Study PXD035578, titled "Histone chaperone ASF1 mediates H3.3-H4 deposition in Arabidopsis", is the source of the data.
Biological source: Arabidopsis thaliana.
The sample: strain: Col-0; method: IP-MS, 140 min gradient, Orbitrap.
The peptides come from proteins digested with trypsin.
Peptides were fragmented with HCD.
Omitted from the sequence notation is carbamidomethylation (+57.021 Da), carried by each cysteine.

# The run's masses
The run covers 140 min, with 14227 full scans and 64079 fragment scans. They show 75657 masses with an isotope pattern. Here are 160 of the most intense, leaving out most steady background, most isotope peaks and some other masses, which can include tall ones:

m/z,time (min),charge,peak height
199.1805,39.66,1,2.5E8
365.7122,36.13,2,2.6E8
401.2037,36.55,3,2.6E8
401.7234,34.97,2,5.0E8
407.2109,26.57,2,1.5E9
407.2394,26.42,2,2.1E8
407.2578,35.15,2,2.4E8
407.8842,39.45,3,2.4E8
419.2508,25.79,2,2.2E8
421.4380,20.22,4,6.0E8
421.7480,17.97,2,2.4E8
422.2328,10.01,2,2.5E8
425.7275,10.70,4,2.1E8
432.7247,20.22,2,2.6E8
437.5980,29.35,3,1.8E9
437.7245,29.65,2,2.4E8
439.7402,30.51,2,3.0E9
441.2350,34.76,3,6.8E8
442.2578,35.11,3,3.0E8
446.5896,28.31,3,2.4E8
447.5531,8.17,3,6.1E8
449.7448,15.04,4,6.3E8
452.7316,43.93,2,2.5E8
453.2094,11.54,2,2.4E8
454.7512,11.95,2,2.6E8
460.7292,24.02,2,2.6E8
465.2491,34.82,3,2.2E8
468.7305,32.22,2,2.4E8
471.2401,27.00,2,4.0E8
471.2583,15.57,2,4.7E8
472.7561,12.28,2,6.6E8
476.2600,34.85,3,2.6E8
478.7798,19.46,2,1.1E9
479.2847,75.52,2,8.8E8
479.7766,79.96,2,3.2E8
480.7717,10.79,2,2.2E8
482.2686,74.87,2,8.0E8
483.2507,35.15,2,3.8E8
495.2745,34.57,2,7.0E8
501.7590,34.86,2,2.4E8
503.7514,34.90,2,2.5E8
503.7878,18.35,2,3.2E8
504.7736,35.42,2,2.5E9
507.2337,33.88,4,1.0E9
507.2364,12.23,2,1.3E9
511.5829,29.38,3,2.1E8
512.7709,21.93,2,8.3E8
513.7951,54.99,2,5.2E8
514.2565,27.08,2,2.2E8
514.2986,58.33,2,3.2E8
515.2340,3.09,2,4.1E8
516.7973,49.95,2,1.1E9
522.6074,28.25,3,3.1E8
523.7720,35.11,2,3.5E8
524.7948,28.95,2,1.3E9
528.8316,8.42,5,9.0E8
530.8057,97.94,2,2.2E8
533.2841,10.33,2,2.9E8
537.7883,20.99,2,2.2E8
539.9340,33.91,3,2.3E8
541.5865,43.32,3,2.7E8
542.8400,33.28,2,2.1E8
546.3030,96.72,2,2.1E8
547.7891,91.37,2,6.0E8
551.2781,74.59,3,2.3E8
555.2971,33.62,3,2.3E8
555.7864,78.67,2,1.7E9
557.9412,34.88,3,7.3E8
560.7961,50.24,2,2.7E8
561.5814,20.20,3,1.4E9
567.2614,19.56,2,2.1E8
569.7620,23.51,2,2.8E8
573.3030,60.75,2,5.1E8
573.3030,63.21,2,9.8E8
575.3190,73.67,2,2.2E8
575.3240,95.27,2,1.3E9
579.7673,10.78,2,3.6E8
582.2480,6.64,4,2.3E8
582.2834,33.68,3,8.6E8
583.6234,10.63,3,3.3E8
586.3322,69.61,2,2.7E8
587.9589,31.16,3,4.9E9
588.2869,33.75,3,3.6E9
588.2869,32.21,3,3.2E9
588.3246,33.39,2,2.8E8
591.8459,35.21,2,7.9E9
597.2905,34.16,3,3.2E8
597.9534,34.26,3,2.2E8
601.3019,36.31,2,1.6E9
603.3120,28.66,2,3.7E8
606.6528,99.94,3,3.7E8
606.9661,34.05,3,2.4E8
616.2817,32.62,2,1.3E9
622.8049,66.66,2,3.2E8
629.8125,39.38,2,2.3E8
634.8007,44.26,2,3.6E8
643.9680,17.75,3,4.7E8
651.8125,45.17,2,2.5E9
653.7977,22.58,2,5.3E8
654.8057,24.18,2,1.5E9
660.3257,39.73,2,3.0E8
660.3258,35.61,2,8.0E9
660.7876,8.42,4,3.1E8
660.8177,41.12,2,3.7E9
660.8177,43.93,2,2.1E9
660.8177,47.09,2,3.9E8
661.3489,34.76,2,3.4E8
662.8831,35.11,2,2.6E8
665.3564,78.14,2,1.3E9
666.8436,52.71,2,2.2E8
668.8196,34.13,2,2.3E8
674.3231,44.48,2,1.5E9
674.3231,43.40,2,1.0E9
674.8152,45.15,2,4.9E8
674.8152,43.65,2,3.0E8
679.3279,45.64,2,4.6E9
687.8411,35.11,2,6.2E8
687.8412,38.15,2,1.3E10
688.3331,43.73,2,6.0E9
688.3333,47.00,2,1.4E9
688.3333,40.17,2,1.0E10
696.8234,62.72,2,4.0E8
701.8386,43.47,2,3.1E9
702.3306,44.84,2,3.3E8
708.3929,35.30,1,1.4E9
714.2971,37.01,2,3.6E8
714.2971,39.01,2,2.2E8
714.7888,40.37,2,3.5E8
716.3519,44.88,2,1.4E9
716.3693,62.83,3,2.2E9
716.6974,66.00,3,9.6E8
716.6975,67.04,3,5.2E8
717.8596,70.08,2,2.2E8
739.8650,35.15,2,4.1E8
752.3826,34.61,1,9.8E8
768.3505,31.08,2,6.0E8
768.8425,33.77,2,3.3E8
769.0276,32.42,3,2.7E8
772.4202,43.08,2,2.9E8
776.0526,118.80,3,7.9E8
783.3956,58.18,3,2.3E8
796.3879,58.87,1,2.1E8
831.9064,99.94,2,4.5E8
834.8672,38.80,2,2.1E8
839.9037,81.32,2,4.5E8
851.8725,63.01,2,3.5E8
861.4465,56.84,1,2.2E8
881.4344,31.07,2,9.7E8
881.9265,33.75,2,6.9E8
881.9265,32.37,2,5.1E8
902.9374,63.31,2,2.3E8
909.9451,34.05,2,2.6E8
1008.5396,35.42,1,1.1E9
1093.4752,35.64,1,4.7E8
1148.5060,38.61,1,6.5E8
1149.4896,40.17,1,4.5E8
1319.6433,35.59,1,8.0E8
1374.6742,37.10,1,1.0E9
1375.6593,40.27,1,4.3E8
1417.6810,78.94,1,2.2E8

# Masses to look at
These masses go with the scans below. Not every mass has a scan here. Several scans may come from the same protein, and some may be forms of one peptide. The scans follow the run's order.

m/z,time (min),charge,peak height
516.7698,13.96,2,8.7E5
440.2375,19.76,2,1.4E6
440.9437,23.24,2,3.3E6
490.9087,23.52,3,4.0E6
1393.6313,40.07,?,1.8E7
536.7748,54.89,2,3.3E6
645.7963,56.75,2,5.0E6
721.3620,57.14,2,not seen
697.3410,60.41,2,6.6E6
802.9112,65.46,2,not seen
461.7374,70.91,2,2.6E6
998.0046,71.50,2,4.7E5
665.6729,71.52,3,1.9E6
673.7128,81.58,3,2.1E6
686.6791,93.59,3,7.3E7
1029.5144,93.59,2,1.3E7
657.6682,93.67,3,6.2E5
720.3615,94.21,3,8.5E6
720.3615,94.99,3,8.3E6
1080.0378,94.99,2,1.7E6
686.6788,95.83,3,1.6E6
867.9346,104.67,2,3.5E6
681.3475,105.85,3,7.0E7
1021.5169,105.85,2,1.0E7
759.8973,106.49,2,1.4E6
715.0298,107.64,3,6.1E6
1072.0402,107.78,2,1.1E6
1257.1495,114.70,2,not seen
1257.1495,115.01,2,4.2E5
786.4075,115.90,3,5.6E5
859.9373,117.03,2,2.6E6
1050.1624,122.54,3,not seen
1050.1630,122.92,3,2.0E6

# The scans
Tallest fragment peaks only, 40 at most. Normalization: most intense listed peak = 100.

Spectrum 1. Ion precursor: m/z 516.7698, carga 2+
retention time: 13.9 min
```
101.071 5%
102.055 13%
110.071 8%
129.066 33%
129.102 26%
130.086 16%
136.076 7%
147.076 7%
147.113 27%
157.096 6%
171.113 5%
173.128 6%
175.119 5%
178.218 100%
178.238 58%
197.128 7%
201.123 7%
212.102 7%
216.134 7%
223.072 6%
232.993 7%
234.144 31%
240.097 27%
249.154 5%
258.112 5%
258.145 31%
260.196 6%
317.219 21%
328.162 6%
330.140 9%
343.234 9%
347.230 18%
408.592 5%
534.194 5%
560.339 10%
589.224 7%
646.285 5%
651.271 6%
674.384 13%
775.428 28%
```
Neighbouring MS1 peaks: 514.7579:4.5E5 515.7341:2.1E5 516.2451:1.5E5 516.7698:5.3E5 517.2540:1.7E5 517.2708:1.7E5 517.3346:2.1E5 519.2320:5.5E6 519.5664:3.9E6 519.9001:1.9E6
Identified fragments: 147.113 = y1 +K, 234.144 = y2 +S, 347.230 = y3 +L, 560.339 = y5 +NV, 674.384 = y6 +N, 775.428 = y7 +T, 258.112 = b2 +EQ, 129.102 = y1-18, 130.086 = y1-17, 216.134 = y2-18, 240.097 = b2-18, 102.055 = a1, 328.162 = int NNV, 330.140 = int TNN, 101.071 = imm Q
Candidate sequences:
#1 EQTNNVLSK [near certain]

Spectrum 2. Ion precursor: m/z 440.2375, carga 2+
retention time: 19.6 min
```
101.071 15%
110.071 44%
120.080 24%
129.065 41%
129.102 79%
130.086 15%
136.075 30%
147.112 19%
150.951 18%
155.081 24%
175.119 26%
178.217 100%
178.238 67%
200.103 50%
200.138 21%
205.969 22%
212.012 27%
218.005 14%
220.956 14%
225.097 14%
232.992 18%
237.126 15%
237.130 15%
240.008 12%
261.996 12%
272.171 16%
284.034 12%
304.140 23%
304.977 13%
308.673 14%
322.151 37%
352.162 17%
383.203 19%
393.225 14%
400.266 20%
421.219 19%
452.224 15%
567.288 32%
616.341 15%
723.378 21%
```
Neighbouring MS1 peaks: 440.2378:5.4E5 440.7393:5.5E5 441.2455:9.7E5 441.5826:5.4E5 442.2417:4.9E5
Identified fragments: 383.203 = y3 +HVQ, 567.288 = y5 +PS, 129.065 = b2 +AG, 200.103 = b3 +A, 452.224 = y4-18, 101.071 = a2, 304.140 = int PSH-18, 322.151 = int PSH, 421.219 = int PSHV, 110.071 = imm H
Candidate sequences:
#1 AGALPSHVQ [very likely]

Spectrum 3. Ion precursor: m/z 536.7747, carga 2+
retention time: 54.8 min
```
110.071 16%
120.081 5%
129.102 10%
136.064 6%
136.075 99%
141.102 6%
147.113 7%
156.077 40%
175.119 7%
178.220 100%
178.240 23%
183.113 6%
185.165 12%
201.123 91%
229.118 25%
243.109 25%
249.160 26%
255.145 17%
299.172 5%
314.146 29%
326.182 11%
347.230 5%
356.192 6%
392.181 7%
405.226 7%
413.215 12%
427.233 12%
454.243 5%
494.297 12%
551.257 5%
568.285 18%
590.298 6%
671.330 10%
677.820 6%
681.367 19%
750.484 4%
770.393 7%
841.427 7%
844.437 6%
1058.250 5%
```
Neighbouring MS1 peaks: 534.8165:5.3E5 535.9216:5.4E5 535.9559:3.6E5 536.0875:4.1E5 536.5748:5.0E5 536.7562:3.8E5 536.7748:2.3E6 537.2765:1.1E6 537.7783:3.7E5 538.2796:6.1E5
Identified fragments: 156.077 = y1 +H, 255.145 = y2 +V, 326.182 = y3 +A, 454.243 = y4 +Q, 568.285 = y5 +N, 681.367 = y6 +I, 844.437 = y7 +Y, 229.118 = b2 +DL, 392.181 = b3 +Y, 551.257 = y5-17, 201.123 = a2, 243.109 = int NQ, 299.172 = int QAV, 314.146 = int NQA, 356.192 = int INQ, 413.215 = int NQAV, 427.233 = int INQA, 110.071 = imm H, 136.075 = imm Y
Candidate sequences:
#1 DLYINQAVH [near certain]

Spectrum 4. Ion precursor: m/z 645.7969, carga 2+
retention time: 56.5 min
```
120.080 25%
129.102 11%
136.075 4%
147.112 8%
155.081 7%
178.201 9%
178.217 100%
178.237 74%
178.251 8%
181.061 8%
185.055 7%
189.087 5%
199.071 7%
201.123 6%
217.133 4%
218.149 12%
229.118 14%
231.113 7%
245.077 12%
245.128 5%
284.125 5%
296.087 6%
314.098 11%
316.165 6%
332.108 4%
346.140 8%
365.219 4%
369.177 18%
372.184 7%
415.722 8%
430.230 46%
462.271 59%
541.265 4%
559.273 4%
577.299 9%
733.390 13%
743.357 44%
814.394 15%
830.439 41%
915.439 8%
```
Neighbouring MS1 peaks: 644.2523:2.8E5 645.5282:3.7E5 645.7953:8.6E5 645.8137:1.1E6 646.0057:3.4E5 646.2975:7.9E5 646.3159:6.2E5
Identified fragments: 147.112 = y1 +K, 218.149 = y2 +A, 365.219 = y3 +F, 462.271 = y4 +P, 577.299 = y5 +D, 733.390 = y7 +GV, 830.439 = y8 +P, 415.722 = y8(2+), 332.108 = b3 +ESD, 129.102 = y1-18, 201.123 = y2-17, 199.071 = b2-18, 314.098 = b3-18, 189.087 = a2, 284.125 = int EPG, 316.165 = int PFA, 369.177 = int PGVD, 120.080 = imm F
Candidate sequences:
#1 ESDEPGVDPFAK [near certain]
Likely also present: LDFTAPSEPGEK, charge 2, m/z 645.81; its peaks: 229.118 = b2, 430.230 = y4, 559.273 = y5, 743.357 = y7, 814.394 = y8, 915.439 = y9

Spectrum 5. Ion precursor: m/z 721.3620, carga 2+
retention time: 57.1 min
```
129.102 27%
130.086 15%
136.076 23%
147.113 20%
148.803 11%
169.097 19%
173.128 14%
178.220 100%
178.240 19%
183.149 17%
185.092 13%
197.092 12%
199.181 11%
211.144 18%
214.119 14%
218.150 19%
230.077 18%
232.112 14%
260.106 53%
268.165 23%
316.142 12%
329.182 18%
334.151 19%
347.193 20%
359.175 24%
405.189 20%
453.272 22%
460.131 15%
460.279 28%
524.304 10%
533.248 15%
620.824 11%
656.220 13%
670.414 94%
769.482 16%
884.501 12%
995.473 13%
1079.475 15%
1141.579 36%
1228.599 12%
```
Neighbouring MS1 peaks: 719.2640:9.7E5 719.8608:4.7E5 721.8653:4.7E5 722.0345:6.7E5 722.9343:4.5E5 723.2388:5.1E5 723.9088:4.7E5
Identified fragments: 147.113 = y1 +K, 218.150 = y2 +A, 347.193 = y3 +E, 460.279 = y4 +I, 670.414 = y6 +PI, 769.482 = y7 +V, 884.501 = y8 +D, 1228.599 = y11 +DDN, 214.119 = b2 +VN, 129.102 = y1-18, 130.086 = y1-17, 329.182 = y3-18, 197.092 = b2-17, 656.220 = b6-17, 453.272 = int PIIE, 460.131 = int DDND, 524.304 = int PIIEA
Candidate sequences:
#1 VNDDNDVPIIEAK [near certain]

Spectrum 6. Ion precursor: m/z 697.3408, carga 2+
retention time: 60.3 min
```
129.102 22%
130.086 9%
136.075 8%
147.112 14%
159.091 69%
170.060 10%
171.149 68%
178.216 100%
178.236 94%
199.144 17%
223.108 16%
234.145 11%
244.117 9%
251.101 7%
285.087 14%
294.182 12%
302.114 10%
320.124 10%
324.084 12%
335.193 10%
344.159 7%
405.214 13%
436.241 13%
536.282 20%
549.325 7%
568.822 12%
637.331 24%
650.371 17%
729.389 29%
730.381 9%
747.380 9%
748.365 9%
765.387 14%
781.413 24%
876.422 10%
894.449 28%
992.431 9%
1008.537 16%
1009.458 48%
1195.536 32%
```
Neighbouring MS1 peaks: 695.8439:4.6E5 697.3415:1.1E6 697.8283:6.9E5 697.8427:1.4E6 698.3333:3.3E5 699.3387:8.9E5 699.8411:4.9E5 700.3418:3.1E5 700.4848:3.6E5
Identified fragments: 147.112 = y1 +K, 294.182 = y2 +F, 536.282 = y4 +NQ, 637.331 = y5 +T, 765.387 = y6 +Q, 1009.458 = y8 +DE, 1195.536 = y9 +W, 199.144 = b2 +VV, 129.102 = y1-18, 130.086 = y1-17, 405.214 = y3-17, 747.380 = y6-18, 748.365 = y6-17, 876.422 = y7-18, 992.431 = y8-17, 171.149 = a2, 302.114 = int WD, 159.091 = imm W
Candidate sequences:
#1 VVWDEQTNQFK [near certain]

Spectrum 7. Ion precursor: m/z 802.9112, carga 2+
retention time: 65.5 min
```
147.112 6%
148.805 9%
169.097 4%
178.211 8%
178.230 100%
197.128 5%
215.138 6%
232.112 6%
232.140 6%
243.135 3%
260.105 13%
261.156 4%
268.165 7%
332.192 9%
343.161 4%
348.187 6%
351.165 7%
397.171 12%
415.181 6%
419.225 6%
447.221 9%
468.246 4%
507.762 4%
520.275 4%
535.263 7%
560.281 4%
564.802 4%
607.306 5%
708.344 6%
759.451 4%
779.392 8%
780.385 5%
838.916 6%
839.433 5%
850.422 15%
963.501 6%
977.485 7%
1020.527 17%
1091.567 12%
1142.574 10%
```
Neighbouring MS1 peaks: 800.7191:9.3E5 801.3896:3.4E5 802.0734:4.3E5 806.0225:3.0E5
Identified fragments: 147.112 = y1 +K, 261.156 = y3 +GG, 348.187 = y4 +S, 419.225 = y5 +A, 520.275 = y6 +T, 607.306 = y7 +S, 708.344 = y8 +T, 779.392 = y9 +A, 850.422 = y10 +A, 963.501 = y11 +L, 1020.527 = y12 +G, 1091.567 = y13 +A, 243.135 = b2 +EL, 415.181 = b4 +GD, 397.171 = b4-18, 215.138 = a2, 343.161 = int GDVA
Candidate sequences:
#1 ELGDVAGLAATSTASGGK [near certain]

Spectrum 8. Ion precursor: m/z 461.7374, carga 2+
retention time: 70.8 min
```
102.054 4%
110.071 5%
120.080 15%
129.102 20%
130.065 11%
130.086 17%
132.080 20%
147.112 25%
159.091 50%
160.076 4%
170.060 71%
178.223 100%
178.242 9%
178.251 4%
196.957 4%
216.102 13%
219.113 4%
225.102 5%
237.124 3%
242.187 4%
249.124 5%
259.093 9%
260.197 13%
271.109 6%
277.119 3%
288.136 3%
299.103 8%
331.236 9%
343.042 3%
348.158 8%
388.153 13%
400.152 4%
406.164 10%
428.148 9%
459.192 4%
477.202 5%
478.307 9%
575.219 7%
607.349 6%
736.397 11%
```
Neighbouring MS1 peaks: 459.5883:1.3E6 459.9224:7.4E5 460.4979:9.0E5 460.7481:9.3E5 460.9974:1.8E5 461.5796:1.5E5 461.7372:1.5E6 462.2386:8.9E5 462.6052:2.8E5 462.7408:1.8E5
Identified fragments: 147.112 = y1 +K, 260.197 = y2 +L, 331.236 = y3 +A, 478.307 = y4 +F, 607.349 = y5 +E, 736.397 = y6 +E, 129.102 = y1-18, 130.086 = y1-17, 242.187 = y2-18, 288.136 = a2, 348.158 = int EFA, 388.153 = int EEF-18, 406.164 = int EEF, 477.202 = int EEFA, 102.054 = imm E, 120.080 = imm F, 159.091 = imm W
Candidate sequences:
#1 WEEFALK [near certain]

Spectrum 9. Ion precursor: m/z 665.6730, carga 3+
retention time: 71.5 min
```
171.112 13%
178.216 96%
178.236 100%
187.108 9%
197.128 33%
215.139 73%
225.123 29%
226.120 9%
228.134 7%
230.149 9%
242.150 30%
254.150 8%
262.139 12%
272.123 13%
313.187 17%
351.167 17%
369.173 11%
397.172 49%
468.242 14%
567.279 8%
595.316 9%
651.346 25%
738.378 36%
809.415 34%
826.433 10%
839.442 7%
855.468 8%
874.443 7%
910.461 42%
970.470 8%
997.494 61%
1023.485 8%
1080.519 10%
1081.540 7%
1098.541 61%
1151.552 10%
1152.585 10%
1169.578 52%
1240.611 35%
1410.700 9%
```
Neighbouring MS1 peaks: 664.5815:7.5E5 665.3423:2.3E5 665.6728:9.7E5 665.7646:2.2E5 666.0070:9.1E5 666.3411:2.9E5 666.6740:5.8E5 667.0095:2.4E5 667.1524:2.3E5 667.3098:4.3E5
Relative to scan 7, this peptide measures about 390.19 Da heavier. Moved by the same mass: scan 7's y3 to 651.346 (y6 here), y4 to 738.378 (y7 here), y5 to 809.415 (y8 here), y6 to 910.461 (y9 here), y7 to 997.494 (y10 here).
Identified fragments: 262.139 = y2 +DK, 651.346 = y6, 738.378 = y7 +S, 809.415 = y8 +A, 910.461 = y9 +T, 997.494 = y10 +S, 1098.541 = y11 +T, 1169.578 = y12 +A, 1240.611 = y13 +A, 826.433 = b9, 225.123 = b2-18, 397.172 = b4-18, 567.279 = b6-18, 215.139 = a2, 171.112 = int LG, 228.134 = int VAG, 242.150 = int AGL, 272.123 = int GDV, 313.187 = int AGLA
Candidate sequences:
#1 ELGDVAGLAATSTASGGKFDK [near certain]

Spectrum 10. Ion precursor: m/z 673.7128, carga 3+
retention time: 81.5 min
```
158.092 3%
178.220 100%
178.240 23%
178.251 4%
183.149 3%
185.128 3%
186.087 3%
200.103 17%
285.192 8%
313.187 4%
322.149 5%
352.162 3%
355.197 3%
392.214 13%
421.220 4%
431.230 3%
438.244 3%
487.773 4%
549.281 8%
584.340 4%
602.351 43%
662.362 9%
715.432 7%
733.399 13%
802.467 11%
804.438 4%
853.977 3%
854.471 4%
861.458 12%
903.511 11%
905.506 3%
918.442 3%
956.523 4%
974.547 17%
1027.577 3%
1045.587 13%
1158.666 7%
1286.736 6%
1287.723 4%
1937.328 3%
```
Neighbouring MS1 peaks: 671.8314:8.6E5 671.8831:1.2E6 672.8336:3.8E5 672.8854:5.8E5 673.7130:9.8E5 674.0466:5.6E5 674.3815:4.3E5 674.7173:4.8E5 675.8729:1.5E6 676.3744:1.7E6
Identified fragments: 392.214 = y4, 602.351 = y6 +PI, 715.432 = y7 +L, 802.467 = y8 +S, 903.511 = y9 +T, 1158.666 = y12 +LAA, 1286.736 = y13 +Q, 853.977 = y17(2+), 200.103 = b3 +AGA, 313.187 = b4 +L, 733.399 = b8, 861.458 = b9 +Q, 431.230 = b9(2+), 974.547 = b10 +L, 487.773 = b10(2+), 1045.587 = b11 +A, 584.340 = y6-18, 956.523 = b10-18, 1027.577 = b11-18, 285.192 = a4, 185.128 = int AL, 322.149 = int PSH, 355.197 = int PISG, 421.220 = int PSHV, 549.281 = int PSHVQ, 662.362 = int PSHVQL, 854.471 = y17(2+) isotope
Candidate sequences:
#1 AGALPSHVQLAATSLPISGTK [near certain]

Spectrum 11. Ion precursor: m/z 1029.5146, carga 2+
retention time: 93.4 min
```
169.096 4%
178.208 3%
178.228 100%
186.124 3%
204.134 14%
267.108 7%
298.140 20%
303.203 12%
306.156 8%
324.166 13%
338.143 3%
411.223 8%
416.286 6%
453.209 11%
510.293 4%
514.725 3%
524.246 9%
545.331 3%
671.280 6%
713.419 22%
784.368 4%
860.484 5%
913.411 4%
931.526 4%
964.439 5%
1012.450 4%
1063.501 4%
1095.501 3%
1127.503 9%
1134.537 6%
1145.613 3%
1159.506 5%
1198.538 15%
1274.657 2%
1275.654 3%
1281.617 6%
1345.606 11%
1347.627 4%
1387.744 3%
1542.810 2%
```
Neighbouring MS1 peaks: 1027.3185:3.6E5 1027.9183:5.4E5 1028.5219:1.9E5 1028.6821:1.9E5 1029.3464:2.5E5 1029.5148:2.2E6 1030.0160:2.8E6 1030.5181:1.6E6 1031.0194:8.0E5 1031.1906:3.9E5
Identified fragments: 204.134 = y2 +GK, 303.203 = y3 +V, 416.286 = y4 +I, 545.331 = y5 +E, 713.419 = y7 +PA, 860.484 = y8 +F, 931.526 = y9 +A, 1145.613 = y11 +DV, 1274.657 = y12 +E, 1387.744 = y13 +L, 324.166 = b3 +SVH, 453.209 = b4 +E, 524.246 = b5 +A, 671.280 = b6 +M(+15.99), 784.368 = b7 +L, 913.411 = b8 +E, 514.725 = b9(2+) +D, 1127.503 = b10 +V, 1198.538 = b11 +A, 1345.606 = b12 +F, 186.124 = y2-18, 169.096 = b2-18, 306.156 = b3-18, 964.439 = b9-64, 1063.501 = b10-64, 1134.537 = b11-64, 1281.617 = b12-64, 267.108 = int HE, 298.140 = int PAE, 338.143 = int HEA, 411.223 = int PAEI, 510.293 = int PAEIV, 1275.654 = y12 isotope
Candidate sequences:
#1 SVHEAM(+15.99)LEDVAFPAEIVGK [near certain]

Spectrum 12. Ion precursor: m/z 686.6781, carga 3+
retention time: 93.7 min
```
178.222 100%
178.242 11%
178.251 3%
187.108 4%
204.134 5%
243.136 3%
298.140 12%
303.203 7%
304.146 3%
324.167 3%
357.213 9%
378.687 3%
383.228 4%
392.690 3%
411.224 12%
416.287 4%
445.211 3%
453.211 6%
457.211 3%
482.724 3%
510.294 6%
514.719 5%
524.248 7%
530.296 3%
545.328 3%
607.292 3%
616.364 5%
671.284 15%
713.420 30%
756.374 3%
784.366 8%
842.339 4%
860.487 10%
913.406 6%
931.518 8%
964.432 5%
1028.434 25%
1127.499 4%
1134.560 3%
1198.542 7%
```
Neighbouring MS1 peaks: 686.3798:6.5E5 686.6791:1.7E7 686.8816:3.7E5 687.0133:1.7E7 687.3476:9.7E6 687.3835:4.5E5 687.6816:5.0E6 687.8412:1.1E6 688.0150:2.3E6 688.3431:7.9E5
Same neutral mass as scan 11, in a different charge state and at about the same time. Shared peaks include that scan's b11, y2, y3, y4, y5, y7, y8 and y9.
Identified fragments: 204.134 = y2 +GK, 303.203 = y3 +V, 416.287 = y4 +I, 545.328 = y5 +E, 616.364 = y6 +A, 713.420 = y7 +P, 357.213 = y7(2+), 860.487 = y8 +F, 931.518 = y9 +A, 187.108 = b2 +SV, 324.167 = b3 +H, 453.211 = b4 +E, 524.248 = b5 +A, 671.284 = b6 +M(+15.99), 784.366 = b7 +L, 392.690 = b7(2+), 913.406 = b8 +E, 457.211 = b8(2+), 1028.434 = b9 +D, 514.719 = b9(2+), 1127.499 = b10 +V, 1198.542 = b11 +A, 964.432 = b9-64, 756.374 = a7, 243.136 = int LE, 298.140 = int PAE, 411.224 = int PAEI, 445.211 = int FPAE, 510.294 = int PAEIV
Candidate sequences:
#1 SVHEAM(+15.99)LEDVAFPAEIVGK [near certain]

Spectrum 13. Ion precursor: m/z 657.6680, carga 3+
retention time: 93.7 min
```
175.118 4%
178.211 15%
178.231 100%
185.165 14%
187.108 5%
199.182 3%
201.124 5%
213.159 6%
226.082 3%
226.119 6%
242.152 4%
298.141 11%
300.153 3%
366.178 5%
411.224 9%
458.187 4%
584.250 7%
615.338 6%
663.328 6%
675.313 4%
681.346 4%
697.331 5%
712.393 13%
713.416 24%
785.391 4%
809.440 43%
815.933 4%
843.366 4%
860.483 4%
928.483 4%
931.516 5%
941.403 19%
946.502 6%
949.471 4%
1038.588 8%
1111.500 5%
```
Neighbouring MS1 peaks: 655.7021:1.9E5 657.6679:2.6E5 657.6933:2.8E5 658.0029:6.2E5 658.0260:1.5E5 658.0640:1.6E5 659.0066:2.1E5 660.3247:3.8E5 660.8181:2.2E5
Compared with scan 12, the neutral mass is about 87.03 Da lighter. Shared peaks include scan 12's y7, y8 and y9. Moved by the same mass: scan 12's b4 to 366.178 (b3 here), b6 to 584.250 (b5 here), b7 to 697.331 (b6 here), b9 to 941.403 (b8 here), b11 to 1111.500 (b10 here).
Identified fragments: 713.416 = y7, 860.483 = y8 +F, 931.516 = y9 +A, 366.178 = b3 +VHE, 584.250 = b5 +AM(+15.99), 697.331 = b6 +L, 941.403 = b8 +ED, 1111.500 = b10 +VA, 187.108 = y2-17, 298.141 = int PAE, 411.224 = int PAEI
Candidate sequences:
#1 VHEAM(+15.99)LEDVAFPAEIVGK [very likely]

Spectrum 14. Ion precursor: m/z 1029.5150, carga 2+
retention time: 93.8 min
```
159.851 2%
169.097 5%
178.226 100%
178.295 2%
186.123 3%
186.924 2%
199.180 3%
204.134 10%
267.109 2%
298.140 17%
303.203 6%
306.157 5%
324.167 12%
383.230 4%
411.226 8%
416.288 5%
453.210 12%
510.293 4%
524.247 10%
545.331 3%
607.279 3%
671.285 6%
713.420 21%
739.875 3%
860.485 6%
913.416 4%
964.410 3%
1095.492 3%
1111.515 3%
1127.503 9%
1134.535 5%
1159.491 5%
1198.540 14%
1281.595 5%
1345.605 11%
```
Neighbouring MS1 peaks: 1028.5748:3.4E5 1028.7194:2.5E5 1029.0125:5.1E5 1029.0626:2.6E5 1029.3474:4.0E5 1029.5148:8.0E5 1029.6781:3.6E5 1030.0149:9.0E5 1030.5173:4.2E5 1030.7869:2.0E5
Same precursor as scan 11 and at about the same time. The peaks in common include scan 11's b11, b12, y2, y3, y4, y5, y7 and y8.
Identified fragments: 204.134 = y2 +GK, 303.203 = y3 +V, 416.288 = y4 +I, 545.331 = y5 +E, 713.420 = y7 +PA, 860.485 = y8 +F, 324.167 = b3 +SVH, 453.210 = b4 +E, 524.247 = b5 +A, 671.285 = b6 +M(+15.99), 913.416 = b8 +LE, 1127.503 = b10 +DV, 1198.540 = b11 +A, 1345.605 = b12 +F, 186.123 = y2-18, 169.097 = b2-18, 306.157 = b3-18, 267.109 = int HE, 298.140 = int PAE, 411.226 = int PAEI, 510.293 = int PAEIV
Candidate sequences:
#1 SVHEAM(+15.99)LEDVAFPAEIVGK [near certain]

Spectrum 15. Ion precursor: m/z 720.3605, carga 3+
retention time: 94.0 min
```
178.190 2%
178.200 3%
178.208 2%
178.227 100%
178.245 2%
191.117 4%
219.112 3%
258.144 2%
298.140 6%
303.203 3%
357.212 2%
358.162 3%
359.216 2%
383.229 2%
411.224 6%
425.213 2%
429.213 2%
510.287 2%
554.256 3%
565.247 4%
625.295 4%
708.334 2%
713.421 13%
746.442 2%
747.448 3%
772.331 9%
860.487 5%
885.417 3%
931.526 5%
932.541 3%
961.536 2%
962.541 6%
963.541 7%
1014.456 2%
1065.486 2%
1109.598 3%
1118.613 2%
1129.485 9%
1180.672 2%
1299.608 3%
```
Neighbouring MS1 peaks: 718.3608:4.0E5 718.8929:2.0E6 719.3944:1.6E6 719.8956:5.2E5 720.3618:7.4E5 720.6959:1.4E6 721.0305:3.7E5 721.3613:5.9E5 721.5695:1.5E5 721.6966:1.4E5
Against scan 14, this peptide measures about 101.04 Da heavier. Recurring here: scan 14's y3, y7 and y8. Moved by the same mass: scan 14's b3 to 425.213 (b4 here), b4 to 554.256 (b5 here), b5 to 625.295 (b6 here), b6 to 772.331 (b7 here), b8 to 1014.456 (b9 here).
Identified fragments: 303.203 = y3 +VGK, 713.421 = y7, 357.212 = y7(2+), 860.487 = y8 +F, 931.526 = y9 +A, 425.213 = b4, 554.256 = b5 +E, 625.295 = b6 +A, 772.331 = b7 +M(+15.99), 885.417 = b8 +L, 1014.456 = b9 +E, 1129.485 = b10 +D, 565.247 = b10(2+), 708.334 = b7-64, 1065.486 = b10-64, 298.140 = int PAE, 358.162 = int LED, 411.224 = int PAEI
Candidate sequences:
#1 TSVHEAM(+15.99)LEDVAFPAEIVGK [near certain]

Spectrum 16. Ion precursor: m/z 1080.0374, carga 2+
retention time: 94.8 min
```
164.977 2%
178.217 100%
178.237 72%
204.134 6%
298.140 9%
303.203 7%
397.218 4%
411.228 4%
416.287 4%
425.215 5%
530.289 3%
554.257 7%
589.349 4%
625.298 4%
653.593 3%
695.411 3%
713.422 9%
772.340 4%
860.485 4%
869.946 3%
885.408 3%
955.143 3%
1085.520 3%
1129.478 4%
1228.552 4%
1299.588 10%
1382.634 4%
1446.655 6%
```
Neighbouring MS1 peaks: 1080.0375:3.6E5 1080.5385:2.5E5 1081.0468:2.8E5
The same neutral mass as scan 15, at another charge. The peaks in common include that scan's b4, b5, b6, b8, b10, y3, y7 and y8.
Identified fragments: 204.134 = y2 +GK, 303.203 = y3 +V, 416.287 = y4 +I, 713.422 = y7 +PAE, 860.485 = y8 +F, 425.215 = b4, 554.257 = b5 +E, 625.298 = b6 +A, 885.408 = b8 +M(+15.99)L, 1129.478 = b10 +ED, 1228.552 = b11 +V, 1299.588 = b12 +A, 1446.655 = b13 +F, 695.411 = y7-18, 397.218 = a4, 298.140 = int PAE
Candidate sequences:
#1 TSVHEAM(+15.99)LEDVAFPAEIVGK [near certain]

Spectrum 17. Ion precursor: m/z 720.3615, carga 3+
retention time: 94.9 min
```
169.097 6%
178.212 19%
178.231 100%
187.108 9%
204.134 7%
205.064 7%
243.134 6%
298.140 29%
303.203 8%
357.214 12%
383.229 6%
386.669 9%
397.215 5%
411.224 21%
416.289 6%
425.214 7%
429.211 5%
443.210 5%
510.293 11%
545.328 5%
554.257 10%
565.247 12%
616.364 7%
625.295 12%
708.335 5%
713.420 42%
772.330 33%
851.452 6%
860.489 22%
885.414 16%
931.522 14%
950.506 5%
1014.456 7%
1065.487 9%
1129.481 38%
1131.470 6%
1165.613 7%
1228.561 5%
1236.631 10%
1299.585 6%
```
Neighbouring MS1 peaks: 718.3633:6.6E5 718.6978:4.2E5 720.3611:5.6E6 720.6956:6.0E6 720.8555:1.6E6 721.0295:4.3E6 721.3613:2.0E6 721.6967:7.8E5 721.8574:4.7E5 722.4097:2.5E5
Same neutral mass as scan 16, in a different charge state and at about the same time. Recurring here: that scan's b10, b11, b12, y2, y3, y4, y7 and y8.
Identified fragments: 204.134 = y2 +GK, 303.203 = y3 +V, 416.289 = y4 +I, 545.328 = y5 +E, 616.364 = y6 +A, 713.420 = y7 +P, 357.214 = y7(2+), 860.489 = y8 +F, 931.522 = y9 +A, 425.214 = b4, 554.257 = b5 +E, 625.295 = b6 +A, 772.330 = b7 +M(+15.99), 386.669 = b7(2+), 885.414 = b8 +L, 443.210 = b8(2+), 1014.456 = b9 +E, 1129.481 = b10 +D, 565.247 = b10(2+), 1228.561 = b11 +V, 1299.585 = b12 +A, 187.108 = y2-17, 708.335 = b7-64, 1065.487 = b10-64, 169.097 = int PA, 243.134 = int LE, 298.140 = int PAE, 411.224 = int PAEI, 510.293 = int PAEIV
Candidate sequences:
#1 TSVHEAM(+15.99)LEDVAFPAEIVGK [near certain]

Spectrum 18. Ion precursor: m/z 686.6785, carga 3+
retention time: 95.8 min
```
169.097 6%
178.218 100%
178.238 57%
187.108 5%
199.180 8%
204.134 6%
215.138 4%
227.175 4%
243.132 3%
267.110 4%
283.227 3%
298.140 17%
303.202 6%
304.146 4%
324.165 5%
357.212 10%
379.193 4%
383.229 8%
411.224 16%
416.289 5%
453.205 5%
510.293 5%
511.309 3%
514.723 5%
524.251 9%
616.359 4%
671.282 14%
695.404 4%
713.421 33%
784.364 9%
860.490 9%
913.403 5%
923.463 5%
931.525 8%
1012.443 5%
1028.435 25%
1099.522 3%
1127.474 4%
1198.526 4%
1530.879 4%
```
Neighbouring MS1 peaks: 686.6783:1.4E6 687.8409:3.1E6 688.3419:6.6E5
Same neutral mass as scan 11, at another charge, but 2 min later. Recurring here: that scan's b9(2+), b11, y2, y3, y4, y7, y8 and y9.
Identified fragments: 204.134 = y2 +GK, 303.202 = y3 +V, 416.289 = y4 +I, 616.359 = y6 +AE, 713.421 = y7 +P, 357.212 = y7(2+), 860.490 = y8 +F, 931.525 = y9 +A, 187.108 = b2 +SV, 324.165 = b3 +H, 453.205 = b4 +E, 524.251 = b5 +A, 671.282 = b6 +M(+15.99), 784.364 = b7 +L, 913.403 = b8 +E, 1028.435 = b9 +D, 514.723 = b9(2+), 1198.526 = b11 +VA, 695.404 = y7-18, 169.097 = b2-18, 298.140 = int PAE, 411.224 = int PAEI, 510.293 = int PAEIV
Candidate sequences:
#1 SVHEAM(+15.99)LEDVAFPAEIVGK [near certain]

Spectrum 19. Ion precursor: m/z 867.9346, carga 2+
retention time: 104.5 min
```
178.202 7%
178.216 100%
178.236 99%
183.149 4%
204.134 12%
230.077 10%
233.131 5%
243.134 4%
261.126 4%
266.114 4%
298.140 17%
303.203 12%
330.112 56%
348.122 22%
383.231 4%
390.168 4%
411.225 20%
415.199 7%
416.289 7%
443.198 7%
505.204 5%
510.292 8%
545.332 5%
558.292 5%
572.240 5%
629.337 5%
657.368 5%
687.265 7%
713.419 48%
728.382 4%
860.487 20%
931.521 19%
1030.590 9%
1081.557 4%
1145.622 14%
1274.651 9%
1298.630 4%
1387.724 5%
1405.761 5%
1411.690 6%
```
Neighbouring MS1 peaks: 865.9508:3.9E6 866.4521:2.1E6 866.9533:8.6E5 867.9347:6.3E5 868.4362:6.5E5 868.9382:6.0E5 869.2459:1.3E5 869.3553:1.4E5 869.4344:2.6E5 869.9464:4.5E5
Against scan 13, the neutral mass is about 236.13 Da lighter. Recurring here: scan 13's y7, y8 and y9. Shifted by that mass: scan 13's b5 to 348.122 (b3 here).
Identified fragments: 204.134 = y2 +GK, 303.203 = y3 +V, 416.289 = y4 +I, 545.332 = y5 +E, 713.419 = y7 +PA, 860.487 = y8 +F, 931.521 = y9 +A, 1030.590 = y10 +V, 1145.622 = y11 +D, 1274.651 = y12 +E, 348.122 = b3 +EAM(+15.99), 330.112 = b3-18, 443.198 = b4-18, 572.240 = b5-18, 687.265 = b6-18, 233.131 = int M(+15.99)L-28, 243.134 = int LE, 261.126 = int M(+15.99)L, 298.140 = int PAE, 390.168 = int M(+15.99)LE, 411.225 = int PAEI, 510.292 = int PAEIV
Candidate sequences:
#1 EAM(+15.99)LEDVAFPAEIVGK [near certain]

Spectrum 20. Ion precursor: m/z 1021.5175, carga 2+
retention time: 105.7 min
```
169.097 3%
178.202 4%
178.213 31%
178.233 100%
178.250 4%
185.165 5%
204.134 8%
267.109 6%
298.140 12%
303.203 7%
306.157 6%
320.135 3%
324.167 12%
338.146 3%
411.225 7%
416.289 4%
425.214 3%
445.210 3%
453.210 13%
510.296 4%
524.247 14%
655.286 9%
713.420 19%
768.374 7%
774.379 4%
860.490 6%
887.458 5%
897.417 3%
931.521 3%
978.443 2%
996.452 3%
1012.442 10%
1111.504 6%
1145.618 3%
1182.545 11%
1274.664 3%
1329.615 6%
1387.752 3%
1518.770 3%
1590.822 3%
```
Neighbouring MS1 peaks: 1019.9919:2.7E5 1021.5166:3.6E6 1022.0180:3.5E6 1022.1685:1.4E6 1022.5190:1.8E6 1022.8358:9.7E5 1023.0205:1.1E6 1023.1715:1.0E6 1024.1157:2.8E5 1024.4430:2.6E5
Compared with scan 12, the neutral mass is about 15.99 Da lighter. Recurring here: scan 12's b4, b5, y2, y3, y4, y7, y8 and y9. Shifted by that mass: that scan's b6 to 655.286, b7 to 768.374, b8 to 897.417, b9 to 1012.442, b10 to 1111.504.
Identified fragments: 204.134 = y2 +GK, 303.203 = y3 +V, 416.289 = y4 +I, 713.420 = y7 +PAE, 860.490 = y8 +F, 931.521 = y9 +A, 1145.618 = y11 +DV, 1274.664 = y12 +E, 1387.752 = y13 +L, 1518.770 = y14 +M, 324.167 = b3 +SVH, 453.210 = b4 +E, 524.247 = b5 +A, 655.286 = b6 +M, 768.374 = b7 +L, 897.417 = b8 +E, 1012.442 = b9 +D, 1111.504 = b10 +V, 1182.545 = b11 +A, 1329.615 = b12 +F, 169.097 = b2-18, 306.157 = b3-18, 425.214 = a4, 267.109 = int HE, 298.140 = int PAE, 320.135 = int HEA-18, 338.146 = int HEA, 411.225 = int PAEI, 445.210 = int EAML, 510.296 = int PAEIV
Candidate sequences:
#1 SVHEAMLEDVAFPAEIVGK [near certain]

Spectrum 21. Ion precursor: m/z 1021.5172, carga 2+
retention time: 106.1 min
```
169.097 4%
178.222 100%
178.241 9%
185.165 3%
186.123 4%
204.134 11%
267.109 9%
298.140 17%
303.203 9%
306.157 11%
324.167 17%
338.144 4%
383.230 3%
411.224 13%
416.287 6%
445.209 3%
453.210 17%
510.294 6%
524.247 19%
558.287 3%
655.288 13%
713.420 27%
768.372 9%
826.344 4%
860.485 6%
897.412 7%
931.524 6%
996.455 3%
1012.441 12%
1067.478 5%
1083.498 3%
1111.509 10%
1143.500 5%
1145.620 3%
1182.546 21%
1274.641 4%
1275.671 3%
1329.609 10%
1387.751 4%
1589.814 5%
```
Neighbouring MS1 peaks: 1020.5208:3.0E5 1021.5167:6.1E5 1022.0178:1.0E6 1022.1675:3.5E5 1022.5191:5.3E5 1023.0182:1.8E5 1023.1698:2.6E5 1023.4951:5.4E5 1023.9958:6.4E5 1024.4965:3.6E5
The same precursor as scan 20 and at about the same time. Recurring here: that scan's y2, y3, y4, y7, y8, y9, y11 and y13.
Identified fragments: 204.134 = y2 +GK, 303.203 = y3 +V, 416.287 = y4 +I, 713.420 = y7 +PAE, 860.485 = y8 +F, 931.524 = y9 +A, 1145.620 = y11 +DV, 1387.751 = y13 +LE, 1589.814 = y15 +AM, 324.167 = b3 +SVH, 453.210 = b4 +E, 524.247 = b5 +A, 655.288 = b6 +M, 768.372 = b7 +L, 897.412 = b8 +E, 1012.441 = b9 +D, 1111.509 = b10 +V, 1182.546 = b11 +A, 1329.609 = b12 +F, 186.123 = y2-18, 169.097 = b2-18, 306.157 = b3-18, 267.109 = int HE, 298.140 = int PAE, 338.144 = int HEA, 411.224 = int PAEI, 445.209 = int EAML, 510.294 = int PAEIV
Candidate sequences:
#1 SVHEAMLEDVAFPAEIVGK [near certain]

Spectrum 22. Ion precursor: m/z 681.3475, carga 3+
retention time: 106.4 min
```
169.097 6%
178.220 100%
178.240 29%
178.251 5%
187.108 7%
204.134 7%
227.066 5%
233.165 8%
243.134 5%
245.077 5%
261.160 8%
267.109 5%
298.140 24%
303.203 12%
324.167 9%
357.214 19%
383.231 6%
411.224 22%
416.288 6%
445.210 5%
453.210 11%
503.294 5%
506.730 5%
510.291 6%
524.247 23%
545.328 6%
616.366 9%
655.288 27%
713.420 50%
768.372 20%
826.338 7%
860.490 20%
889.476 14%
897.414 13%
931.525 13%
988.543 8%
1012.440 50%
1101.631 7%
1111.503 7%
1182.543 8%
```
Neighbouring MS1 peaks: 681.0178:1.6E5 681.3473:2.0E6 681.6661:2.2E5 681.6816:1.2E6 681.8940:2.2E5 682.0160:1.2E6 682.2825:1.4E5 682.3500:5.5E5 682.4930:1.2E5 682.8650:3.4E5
The same neutral mass as scan 20, at another charge. Recurring here: scan 20's b10, b11, y2, y3, y4, y7, y8 and y9.
Identified fragments: 204.134 = y2 +GK, 303.203 = y3 +V, 416.288 = y4 +I, 545.328 = y5 +E, 616.366 = y6 +A, 713.420 = y7 +P, 357.214 = y7(2+), 860.490 = y8 +F, 931.525 = y9 +A, 187.108 = b2 +SV, 324.167 = b3 +H, 453.210 = b4 +E, 524.247 = b5 +A, 655.288 = b6 +M, 768.372 = b7 +L, 897.414 = b8 +E, 1012.440 = b9 +D, 1111.503 = b10 +V, 1182.543 = b11 +A, 169.097 = b2-18, 227.066 = int ED-18, 243.134 = int LE, 245.077 = int ED, 267.109 = int HE, 298.140 = int PAE, 411.224 = int PAEI, 445.210 = int EAML, 510.291 = int PAEIV
Candidate sequences:
#1 SVHEAMLEDVAFPAEIVGK [near certain]

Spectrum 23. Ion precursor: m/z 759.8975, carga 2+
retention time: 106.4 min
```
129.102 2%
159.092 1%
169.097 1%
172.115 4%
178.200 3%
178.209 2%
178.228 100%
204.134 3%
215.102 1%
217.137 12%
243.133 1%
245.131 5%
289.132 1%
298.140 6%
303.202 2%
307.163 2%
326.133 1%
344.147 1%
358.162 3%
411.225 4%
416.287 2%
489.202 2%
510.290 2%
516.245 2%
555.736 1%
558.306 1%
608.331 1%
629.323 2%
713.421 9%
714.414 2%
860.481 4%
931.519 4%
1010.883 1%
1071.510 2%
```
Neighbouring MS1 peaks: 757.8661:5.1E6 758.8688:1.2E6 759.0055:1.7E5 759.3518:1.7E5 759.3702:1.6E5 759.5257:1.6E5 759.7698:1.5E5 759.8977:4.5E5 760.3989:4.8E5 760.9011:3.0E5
Compared with scan 21, this peptide measures about 523.24 Da lighter. Recurring here: scan 21's y2, y3, y4, y7, y8 and y9. Shifted by that mass: that scan's b7 to 245.131 (b2 here), b9 to 489.202 (b4 here).
Identified fragments: 204.134 = y2 +GK, 303.202 = y3 +V, 416.287 = y4 +I, 713.421 = y7 +PAE, 860.481 = y8 +F, 931.519 = y9 +A, 245.131 = b2 +ML, 489.202 = b4 +ED, 129.102 = y1-18, 629.323 = y12-17(2+), 217.137 = a2, 298.140 = int PAE, 326.133 = int EDV-18, 344.147 = int EDV, 358.162 = int LED, 411.225 = int PAEI, 510.290 = int PAEIV
Candidate sequences:
#1 MLEDVAFPAEIVGK [near certain]

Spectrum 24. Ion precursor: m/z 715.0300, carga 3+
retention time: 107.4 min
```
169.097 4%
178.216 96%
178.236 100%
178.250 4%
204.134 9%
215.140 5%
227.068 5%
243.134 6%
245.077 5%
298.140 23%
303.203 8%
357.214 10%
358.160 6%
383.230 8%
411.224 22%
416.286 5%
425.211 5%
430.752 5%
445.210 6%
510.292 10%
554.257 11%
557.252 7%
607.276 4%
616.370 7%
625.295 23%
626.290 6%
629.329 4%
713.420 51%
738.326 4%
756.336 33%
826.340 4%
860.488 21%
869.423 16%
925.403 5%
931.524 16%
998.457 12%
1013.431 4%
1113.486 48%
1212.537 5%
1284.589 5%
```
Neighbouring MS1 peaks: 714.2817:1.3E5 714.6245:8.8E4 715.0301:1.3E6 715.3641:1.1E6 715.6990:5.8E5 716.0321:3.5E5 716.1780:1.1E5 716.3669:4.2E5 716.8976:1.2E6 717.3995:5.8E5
Against scan 15, this peptide measures about 15.99 Da lighter. The peaks in common include scan 15's b4, b5, b6, y3, y7, y7(2+), y8 and y9. Shifted by that mass, divided by the ion's charge: that scan's b7 to 756.336, b8 to 869.423, b9 to 998.457, b10 to 1113.486, b10(2+) to 557.252.
Identified fragments: 204.134 = y2 +GK, 303.203 = y3 +V, 416.286 = y4 +I, 616.370 = y6 +AE, 713.420 = y7 +P, 357.214 = y7(2+), 860.488 = y8 +F, 430.752 = y8(2+), 931.524 = y9 +A, 425.211 = b4, 554.257 = b5 +E, 625.295 = b6 +A, 756.336 = b7 +M, 869.423 = b8 +L, 998.457 = b9 +E, 1113.486 = b10 +D, 557.252 = b10(2+), 629.329 = y12-17(2+), 607.276 = b6-18, 738.326 = b7-18, 169.097 = int PA, 215.140 = int LE-28, 227.068 = int ED-18, 243.134 = int LE, 245.077 = int ED, 298.140 = int PAE, 358.160 = int LED, 411.224 = int PAEI, 445.210 = int EAML, 510.292 = int PAEIV
Candidate sequences:
#1 TSVHEAMLEDVAFPAEIVGK [near certain]

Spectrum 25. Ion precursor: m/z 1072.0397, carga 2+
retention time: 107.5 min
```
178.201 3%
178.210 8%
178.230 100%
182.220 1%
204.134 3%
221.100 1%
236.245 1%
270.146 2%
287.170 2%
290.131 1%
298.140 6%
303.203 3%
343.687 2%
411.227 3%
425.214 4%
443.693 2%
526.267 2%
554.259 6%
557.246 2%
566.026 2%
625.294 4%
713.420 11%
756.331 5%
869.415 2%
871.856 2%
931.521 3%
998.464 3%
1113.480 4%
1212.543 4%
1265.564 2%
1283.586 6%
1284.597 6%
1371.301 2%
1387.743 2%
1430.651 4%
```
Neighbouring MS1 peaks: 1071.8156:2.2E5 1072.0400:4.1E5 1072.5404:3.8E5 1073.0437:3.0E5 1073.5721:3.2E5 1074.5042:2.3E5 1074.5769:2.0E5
The same neutral mass as scan 24, in a different charge state and at about the same time. The peaks in common include scan 24's b8, b9, b10, b10(2+), y2, y3, y7 and y9.
Identified fragments: 204.134 = y2 +GK, 303.203 = y3 +V, 713.420 = y7, 931.521 = y9 +AF, 1387.743 = y13, 425.214 = b4, 554.259 = b5 +E, 625.294 = b6 +A, 756.331 = b7 +M, 869.415 = b8 +L, 998.464 = b9 +E, 1113.480 = b10 +D, 557.246 = b10(2+), 1212.543 = b11 +V, 1283.586 = b12 +A, 1430.651 = b13 +F, 270.146 = b3-18, 1265.564 = b12-18, 298.140 = int PAE, 1284.597 = b12 isotope
Candidate sequences:
#1 TSVHEAMLEDVAFPAEIVGK [near certain]

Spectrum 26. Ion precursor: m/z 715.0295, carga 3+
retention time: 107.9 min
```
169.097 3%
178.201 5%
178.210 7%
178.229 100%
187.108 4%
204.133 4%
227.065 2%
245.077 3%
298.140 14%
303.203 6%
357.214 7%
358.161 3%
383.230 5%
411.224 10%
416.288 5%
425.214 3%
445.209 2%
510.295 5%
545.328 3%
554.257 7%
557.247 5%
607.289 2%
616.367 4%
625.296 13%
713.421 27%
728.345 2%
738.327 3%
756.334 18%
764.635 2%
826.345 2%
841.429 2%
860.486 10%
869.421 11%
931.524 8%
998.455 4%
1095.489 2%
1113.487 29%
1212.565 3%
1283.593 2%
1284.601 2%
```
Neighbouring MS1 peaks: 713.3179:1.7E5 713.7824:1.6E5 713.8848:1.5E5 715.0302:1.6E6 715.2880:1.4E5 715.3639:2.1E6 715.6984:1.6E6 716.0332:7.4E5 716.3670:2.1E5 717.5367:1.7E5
The same precursor as scan 24 and at about the same time. Shared peaks include that scan's y2, y3, y4, y6, y7, y7(2+), y8 and y9.
Identified fragments: 204.133 = y2 +GK, 303.203 = y3 +V, 416.288 = y4 +I, 545.328 = y5 +E, 616.367 = y6 +A, 713.421 = y7 +P, 357.214 = y7(2+), 860.486 = y8 +F, 931.524 = y9 +A, 425.214 = b4, 554.257 = b5 +E, 625.296 = b6 +A, 756.334 = b7 +M, 869.421 = b8 +L, 998.455 = b9 +E, 1113.487 = b10 +D, 557.247 = b10(2+), 1212.565 = b11 +V, 1283.593 = b12 +A, 187.108 = y2-17, 607.289 = b6-18, 738.327 = b7-18, 1095.489 = b10-18, 841.429 = a8, 169.097 = int PA, 227.065 = int ED-18, 245.077 = int ED, 298.140 = int PAE, 358.161 = int LED, 411.224 = int PAEI, 445.209 = int EAML, 510.295 = int PAEIV, 1284.601 = b12 isotope
Candidate sequences:
#1 TSVHEAMLEDVAFPAEIVGK [near certain]

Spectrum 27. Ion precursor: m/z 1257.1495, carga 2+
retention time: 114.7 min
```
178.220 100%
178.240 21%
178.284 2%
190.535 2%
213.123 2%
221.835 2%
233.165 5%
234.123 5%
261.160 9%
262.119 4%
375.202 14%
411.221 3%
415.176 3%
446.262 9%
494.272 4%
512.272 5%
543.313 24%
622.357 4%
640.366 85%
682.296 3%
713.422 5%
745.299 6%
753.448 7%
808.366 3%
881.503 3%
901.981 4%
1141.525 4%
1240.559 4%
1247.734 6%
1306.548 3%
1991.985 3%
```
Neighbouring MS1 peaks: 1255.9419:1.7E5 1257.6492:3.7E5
Identified fragments: 446.262 = y4, 543.313 = y5 +P, 640.366 = y6 +P, 753.448 = y7 +L, 881.503 = y8 +Q, 1247.734 = y12, 261.160 = b2 +LF, 375.202 = b3 +N, 622.357 = y6-18, 1306.548 = b12-17, 233.165 = a2, 234.123 = int FN-28, 262.119 = int FN
Candidate sequences:
#1 LFNFPSTETNDGPIVQLPPPTTK [toss-up]
#2 IFNFPSTETNDGPIVQLPPPTTK [long shot]

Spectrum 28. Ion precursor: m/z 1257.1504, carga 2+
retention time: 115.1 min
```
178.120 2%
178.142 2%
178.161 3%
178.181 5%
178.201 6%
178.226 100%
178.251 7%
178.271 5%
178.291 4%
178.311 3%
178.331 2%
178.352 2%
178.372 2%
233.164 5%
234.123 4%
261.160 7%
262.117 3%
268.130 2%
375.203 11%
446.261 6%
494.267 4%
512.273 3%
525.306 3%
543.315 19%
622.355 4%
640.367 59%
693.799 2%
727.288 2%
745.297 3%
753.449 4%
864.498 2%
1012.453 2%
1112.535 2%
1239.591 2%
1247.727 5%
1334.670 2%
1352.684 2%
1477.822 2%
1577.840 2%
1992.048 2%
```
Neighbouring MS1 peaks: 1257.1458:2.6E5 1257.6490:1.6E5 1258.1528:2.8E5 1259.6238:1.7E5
Identified fragments: 446.261 = y4, 543.315 = y5 +P, 640.367 = y6 +P, 753.449 = y7 +L, 1247.727 = y12, 1577.840 = y15 +TND, 1992.048 = y19, 261.160 = b2 +LF, 375.203 = b3 +N, 525.306 = y5-18, 622.355 = y6-18, 233.164 = a2, 234.123 = int FN-28, 262.117 = int FN
Candidate sequences:
#1 LFNFPSTETNDGPIVQLPPPTTK [toss-up]
#2 IFNFPSTETNDGPIVQLPPPTTK [long shot]

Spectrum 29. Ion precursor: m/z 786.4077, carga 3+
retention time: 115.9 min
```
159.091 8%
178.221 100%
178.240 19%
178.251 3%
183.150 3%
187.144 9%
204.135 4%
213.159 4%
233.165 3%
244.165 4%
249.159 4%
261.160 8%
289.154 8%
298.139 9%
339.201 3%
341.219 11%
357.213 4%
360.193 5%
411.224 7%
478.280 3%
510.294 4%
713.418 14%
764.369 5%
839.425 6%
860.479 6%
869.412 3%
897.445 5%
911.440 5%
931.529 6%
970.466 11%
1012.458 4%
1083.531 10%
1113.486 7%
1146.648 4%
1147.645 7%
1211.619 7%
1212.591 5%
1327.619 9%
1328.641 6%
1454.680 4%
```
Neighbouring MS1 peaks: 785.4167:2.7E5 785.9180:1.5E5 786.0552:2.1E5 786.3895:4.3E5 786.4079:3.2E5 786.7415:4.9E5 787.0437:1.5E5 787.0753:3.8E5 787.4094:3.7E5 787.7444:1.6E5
Relative to scan 24, this peptide measures about 214.13 Da heavier. Recurring here: scan 24's y2, y7, y7(2+), y8 and y9. Moved by the same mass: scan 24's b6 to 839.425 (b8 here), b7 to 970.466 (b9 here), b9 to 1212.591 (b11 here), b10 to 1327.619 (b12 here).
Identified fragments: 204.135 = y2 +GK, 713.418 = y7, 357.213 = y7(2+), 860.479 = y8 +F, 931.529 = y9 +A, 839.425 = b8, 970.466 = b9 +M, 1212.591 = b11 +LE, 1327.619 = b12 +D, 187.144 = a2, 298.139 = int PAE, 411.224 = int PAEI, 510.294 = int PAEIV
Candidate sequences:
#1 TLTSVHEAMLEDVAFPAEIVGK [very likely]

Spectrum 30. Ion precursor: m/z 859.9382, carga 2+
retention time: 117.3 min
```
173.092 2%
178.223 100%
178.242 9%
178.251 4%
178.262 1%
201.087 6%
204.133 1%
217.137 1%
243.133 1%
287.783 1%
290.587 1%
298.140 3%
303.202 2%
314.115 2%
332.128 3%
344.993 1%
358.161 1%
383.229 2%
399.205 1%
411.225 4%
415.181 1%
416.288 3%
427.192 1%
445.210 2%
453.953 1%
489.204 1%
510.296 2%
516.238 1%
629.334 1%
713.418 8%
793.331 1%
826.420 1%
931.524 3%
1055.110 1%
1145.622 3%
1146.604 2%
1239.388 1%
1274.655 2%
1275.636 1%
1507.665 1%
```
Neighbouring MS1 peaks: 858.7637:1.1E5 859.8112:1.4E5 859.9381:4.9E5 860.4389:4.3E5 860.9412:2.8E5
Against scan 19, this peptide measures about 15.99 Da lighter. Recurring here: that scan's y2, y3, y4, y7, y9, y11 and y12. Shifted by that mass: that scan's b3 to 332.128.
Identified fragments: 204.133 = y2 +GK, 303.202 = y3 +V, 416.288 = y4 +I, 713.418 = y7 +PAE, 931.524 = y9 +AF, 1145.622 = y11 +DV, 1274.655 = y12 +E, 201.087 = b2 +EA, 332.128 = b3 +M, 445.210 = b4 +L, 314.115 = b3-18, 173.092 = a2, 298.140 = int PAE, 358.161 = int LED, 411.225 = int PAEI, 415.181 = int EDVA, 489.204 = int MLED
Candidate sequences:
#1 EAMLEDVAFPAEIVGK [near certain]

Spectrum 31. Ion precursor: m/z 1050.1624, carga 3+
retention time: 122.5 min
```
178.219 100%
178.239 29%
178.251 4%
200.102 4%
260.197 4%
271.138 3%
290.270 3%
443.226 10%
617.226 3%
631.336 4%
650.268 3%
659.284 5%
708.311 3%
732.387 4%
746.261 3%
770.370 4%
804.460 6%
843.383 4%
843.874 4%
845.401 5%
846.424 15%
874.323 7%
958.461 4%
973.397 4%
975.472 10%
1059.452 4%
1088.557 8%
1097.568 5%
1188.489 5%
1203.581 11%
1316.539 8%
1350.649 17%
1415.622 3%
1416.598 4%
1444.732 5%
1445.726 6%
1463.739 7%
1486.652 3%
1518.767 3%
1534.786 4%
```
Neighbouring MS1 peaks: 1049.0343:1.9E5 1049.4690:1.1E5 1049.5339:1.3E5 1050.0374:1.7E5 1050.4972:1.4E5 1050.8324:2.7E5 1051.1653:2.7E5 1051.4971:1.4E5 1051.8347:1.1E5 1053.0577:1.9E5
Identified fragments: 260.197 = y2 +LK, 631.336 = y5 +NQE, 732.387 = y6 +T, 846.424 = y7 +N, 975.472 = y8 +E, 1088.557 = y9 +L, 1203.581 = y10 +D, 1350.649 = y11 +F, 1463.739 = y12 +L, 1534.786 = y13 +A, 443.226 = b4, 770.370 = b7 +PTE, 1059.452 = b9 +CE, 1188.489 = b10 +E, 1316.539 = b11 +Q, 1415.622 = b12 +V, 708.311 = b12(2+), 1486.652 = b13 +A, 843.383 = b15(2+) +QA, 958.461 = y8-17, 1445.726 = y12-18, 650.268 = b11-17(2+), 200.102 = int AQ, 271.138 = int AQA, 617.226 = int PTECE
Candidate sequences:
#1 KNAEPTECEEQVAQALFDLENTNQELK [near certain]

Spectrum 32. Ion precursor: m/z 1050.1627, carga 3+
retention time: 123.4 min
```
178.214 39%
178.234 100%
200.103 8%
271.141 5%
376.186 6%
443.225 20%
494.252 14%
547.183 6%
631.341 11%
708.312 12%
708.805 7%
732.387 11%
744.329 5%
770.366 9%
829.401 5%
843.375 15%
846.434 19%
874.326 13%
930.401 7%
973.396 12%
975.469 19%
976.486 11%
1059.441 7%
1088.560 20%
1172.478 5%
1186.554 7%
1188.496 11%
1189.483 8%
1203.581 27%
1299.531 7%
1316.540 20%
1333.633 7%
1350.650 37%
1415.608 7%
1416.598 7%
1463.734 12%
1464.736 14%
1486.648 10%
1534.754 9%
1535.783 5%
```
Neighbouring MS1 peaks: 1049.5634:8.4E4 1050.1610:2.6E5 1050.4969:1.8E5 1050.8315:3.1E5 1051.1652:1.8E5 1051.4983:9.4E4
Same precursor as scan 31. The peaks in common include that scan's y6, y7, y8, y9, y10, y11, y12 and y13.
Identified fragments: 631.341 = y5, 732.387 = y6 +T, 846.434 = y7 +N, 975.469 = y8 +E, 1088.560 = y9 +L, 1203.581 = y10 +D, 1350.650 = y11 +F, 1463.734 = y12 +L, 1534.754 = y13 +A, 443.225 = b4, 770.366 = b7 +PTE, 930.401 = b8 +C, 1059.441 = b9 +E, 1188.496 = b10 +E, 1316.540 = b11 +Q, 1415.608 = b12 +V, 708.312 = b12(2+), 1486.648 = b13 +A, 843.375 = b15(2+) +QA, 829.401 = y7-17, 1186.554 = y10-17, 1333.633 = y11-17, 1299.531 = b11-17, 200.103 = int AQ, 271.141 = int AQA, 376.186 = int LFD, 547.183 = int CEEQ, 1464.736 = y12 isotope
Candidate sequences:
#1 KNAEPTECEEQVAQALFDLENTNQELK [near certain]

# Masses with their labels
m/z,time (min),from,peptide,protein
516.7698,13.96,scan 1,EQTNNVLSK,At2g37990
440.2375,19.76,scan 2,AGALPSHVQ,At2g37990
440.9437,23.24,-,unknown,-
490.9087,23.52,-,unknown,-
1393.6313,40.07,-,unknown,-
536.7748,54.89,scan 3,DLYINQAVH,RPS7C
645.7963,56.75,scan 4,ESDEPGVDPFAK,At2g37990
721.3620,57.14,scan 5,VNDDNDVPIIEAK,At2g37990
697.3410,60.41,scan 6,VVWDEQTNQFK,At2g37990
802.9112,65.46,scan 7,ELGDVAGLAATSTASGGK,At2g37990
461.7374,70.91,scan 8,WEEFALK,At2g37990
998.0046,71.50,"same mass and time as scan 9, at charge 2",ELGDVAGLAATSTASGGKFDK,At2g37990
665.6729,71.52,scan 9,ELGDVAGLAATSTASGGKFDK,At2g37990
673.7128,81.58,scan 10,AGALPSHVQLAATSLPISGTK,At2g37990
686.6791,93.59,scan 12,SVHEAM(+15.99)LEDVAFPAEIVGK,RPS7C
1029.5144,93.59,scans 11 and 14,SVHEAM(+15.99)LEDVAFPAEIVGK,RPS7C
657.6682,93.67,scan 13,VHEAM(+15.99)LEDVAFPAEIVGK,RPS7C
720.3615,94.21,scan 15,TSVHEAM(+15.99)LEDVAFPAEIVGK,RPS7C
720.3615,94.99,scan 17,TSVHEAM(+15.99)LEDVAFPAEIVGK,RPS7C
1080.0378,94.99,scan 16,TSVHEAM(+15.99)LEDVAFPAEIVGK,RPS7C
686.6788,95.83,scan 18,SVHEAM(+15.99)LEDVAFPAEIVGK,RPS7C
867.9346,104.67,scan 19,EAM(+15.99)LEDVAFPAEIVGK,RPS7C
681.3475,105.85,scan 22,SVHEAMLEDVAFPAEIVGK,RPS7C
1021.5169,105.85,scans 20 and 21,SVHEAMLEDVAFPAEIVGK,RPS7C
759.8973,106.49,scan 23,MLEDVAFPAEIVGK,RPS7C
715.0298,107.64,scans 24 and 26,TSVHEAMLEDVAFPAEIVGK,RPS7C
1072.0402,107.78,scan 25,TSVHEAMLEDVAFPAEIVGK,RPS7C
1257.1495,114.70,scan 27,LFNFPSTETNDGPIVQLPPPTTK (I or L uncertain),At2g37990
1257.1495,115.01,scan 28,LFNFPSTETNDGPIVQLPPPTTK (I or L uncertain),At2g37990
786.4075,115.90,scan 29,TLTSVHEAMLEDVAFPAEIVGK,RPS7C
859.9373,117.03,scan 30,EAMLEDVAFPAEIVGK,RPS7C
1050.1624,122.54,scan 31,KNAEPTECEEQVAQALFDLENTNQELK,RPS7C
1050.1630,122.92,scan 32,KNAEPTECEEQVAQALFDLENTNQELK,RPS7C

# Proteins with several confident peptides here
- Scans 1, 2, 4, 5, 6, 7, 8, 9, 10, 27 and 28: 10 peptides of Ribosome biogenesis regulatory protein homolog (At2g37990, Q9SH88). These scans cover residues 56-78, 94-100, 111-121, 129-153, 179-199, 209-229 and 261-269 of its 318 residues.
- Scans 3, 11, 12, 13, 14, 15, 16, 17, 18, 19, 20, 21, 22, 23, 24, 25, 26, 29, 30, 31 and 32: 8 peptides of Small ribosomal subunit protein eS7x (RPS7C, Q8LD03). These scans cover residues 12-38, 43-51 and 118-139 of its 190 residues.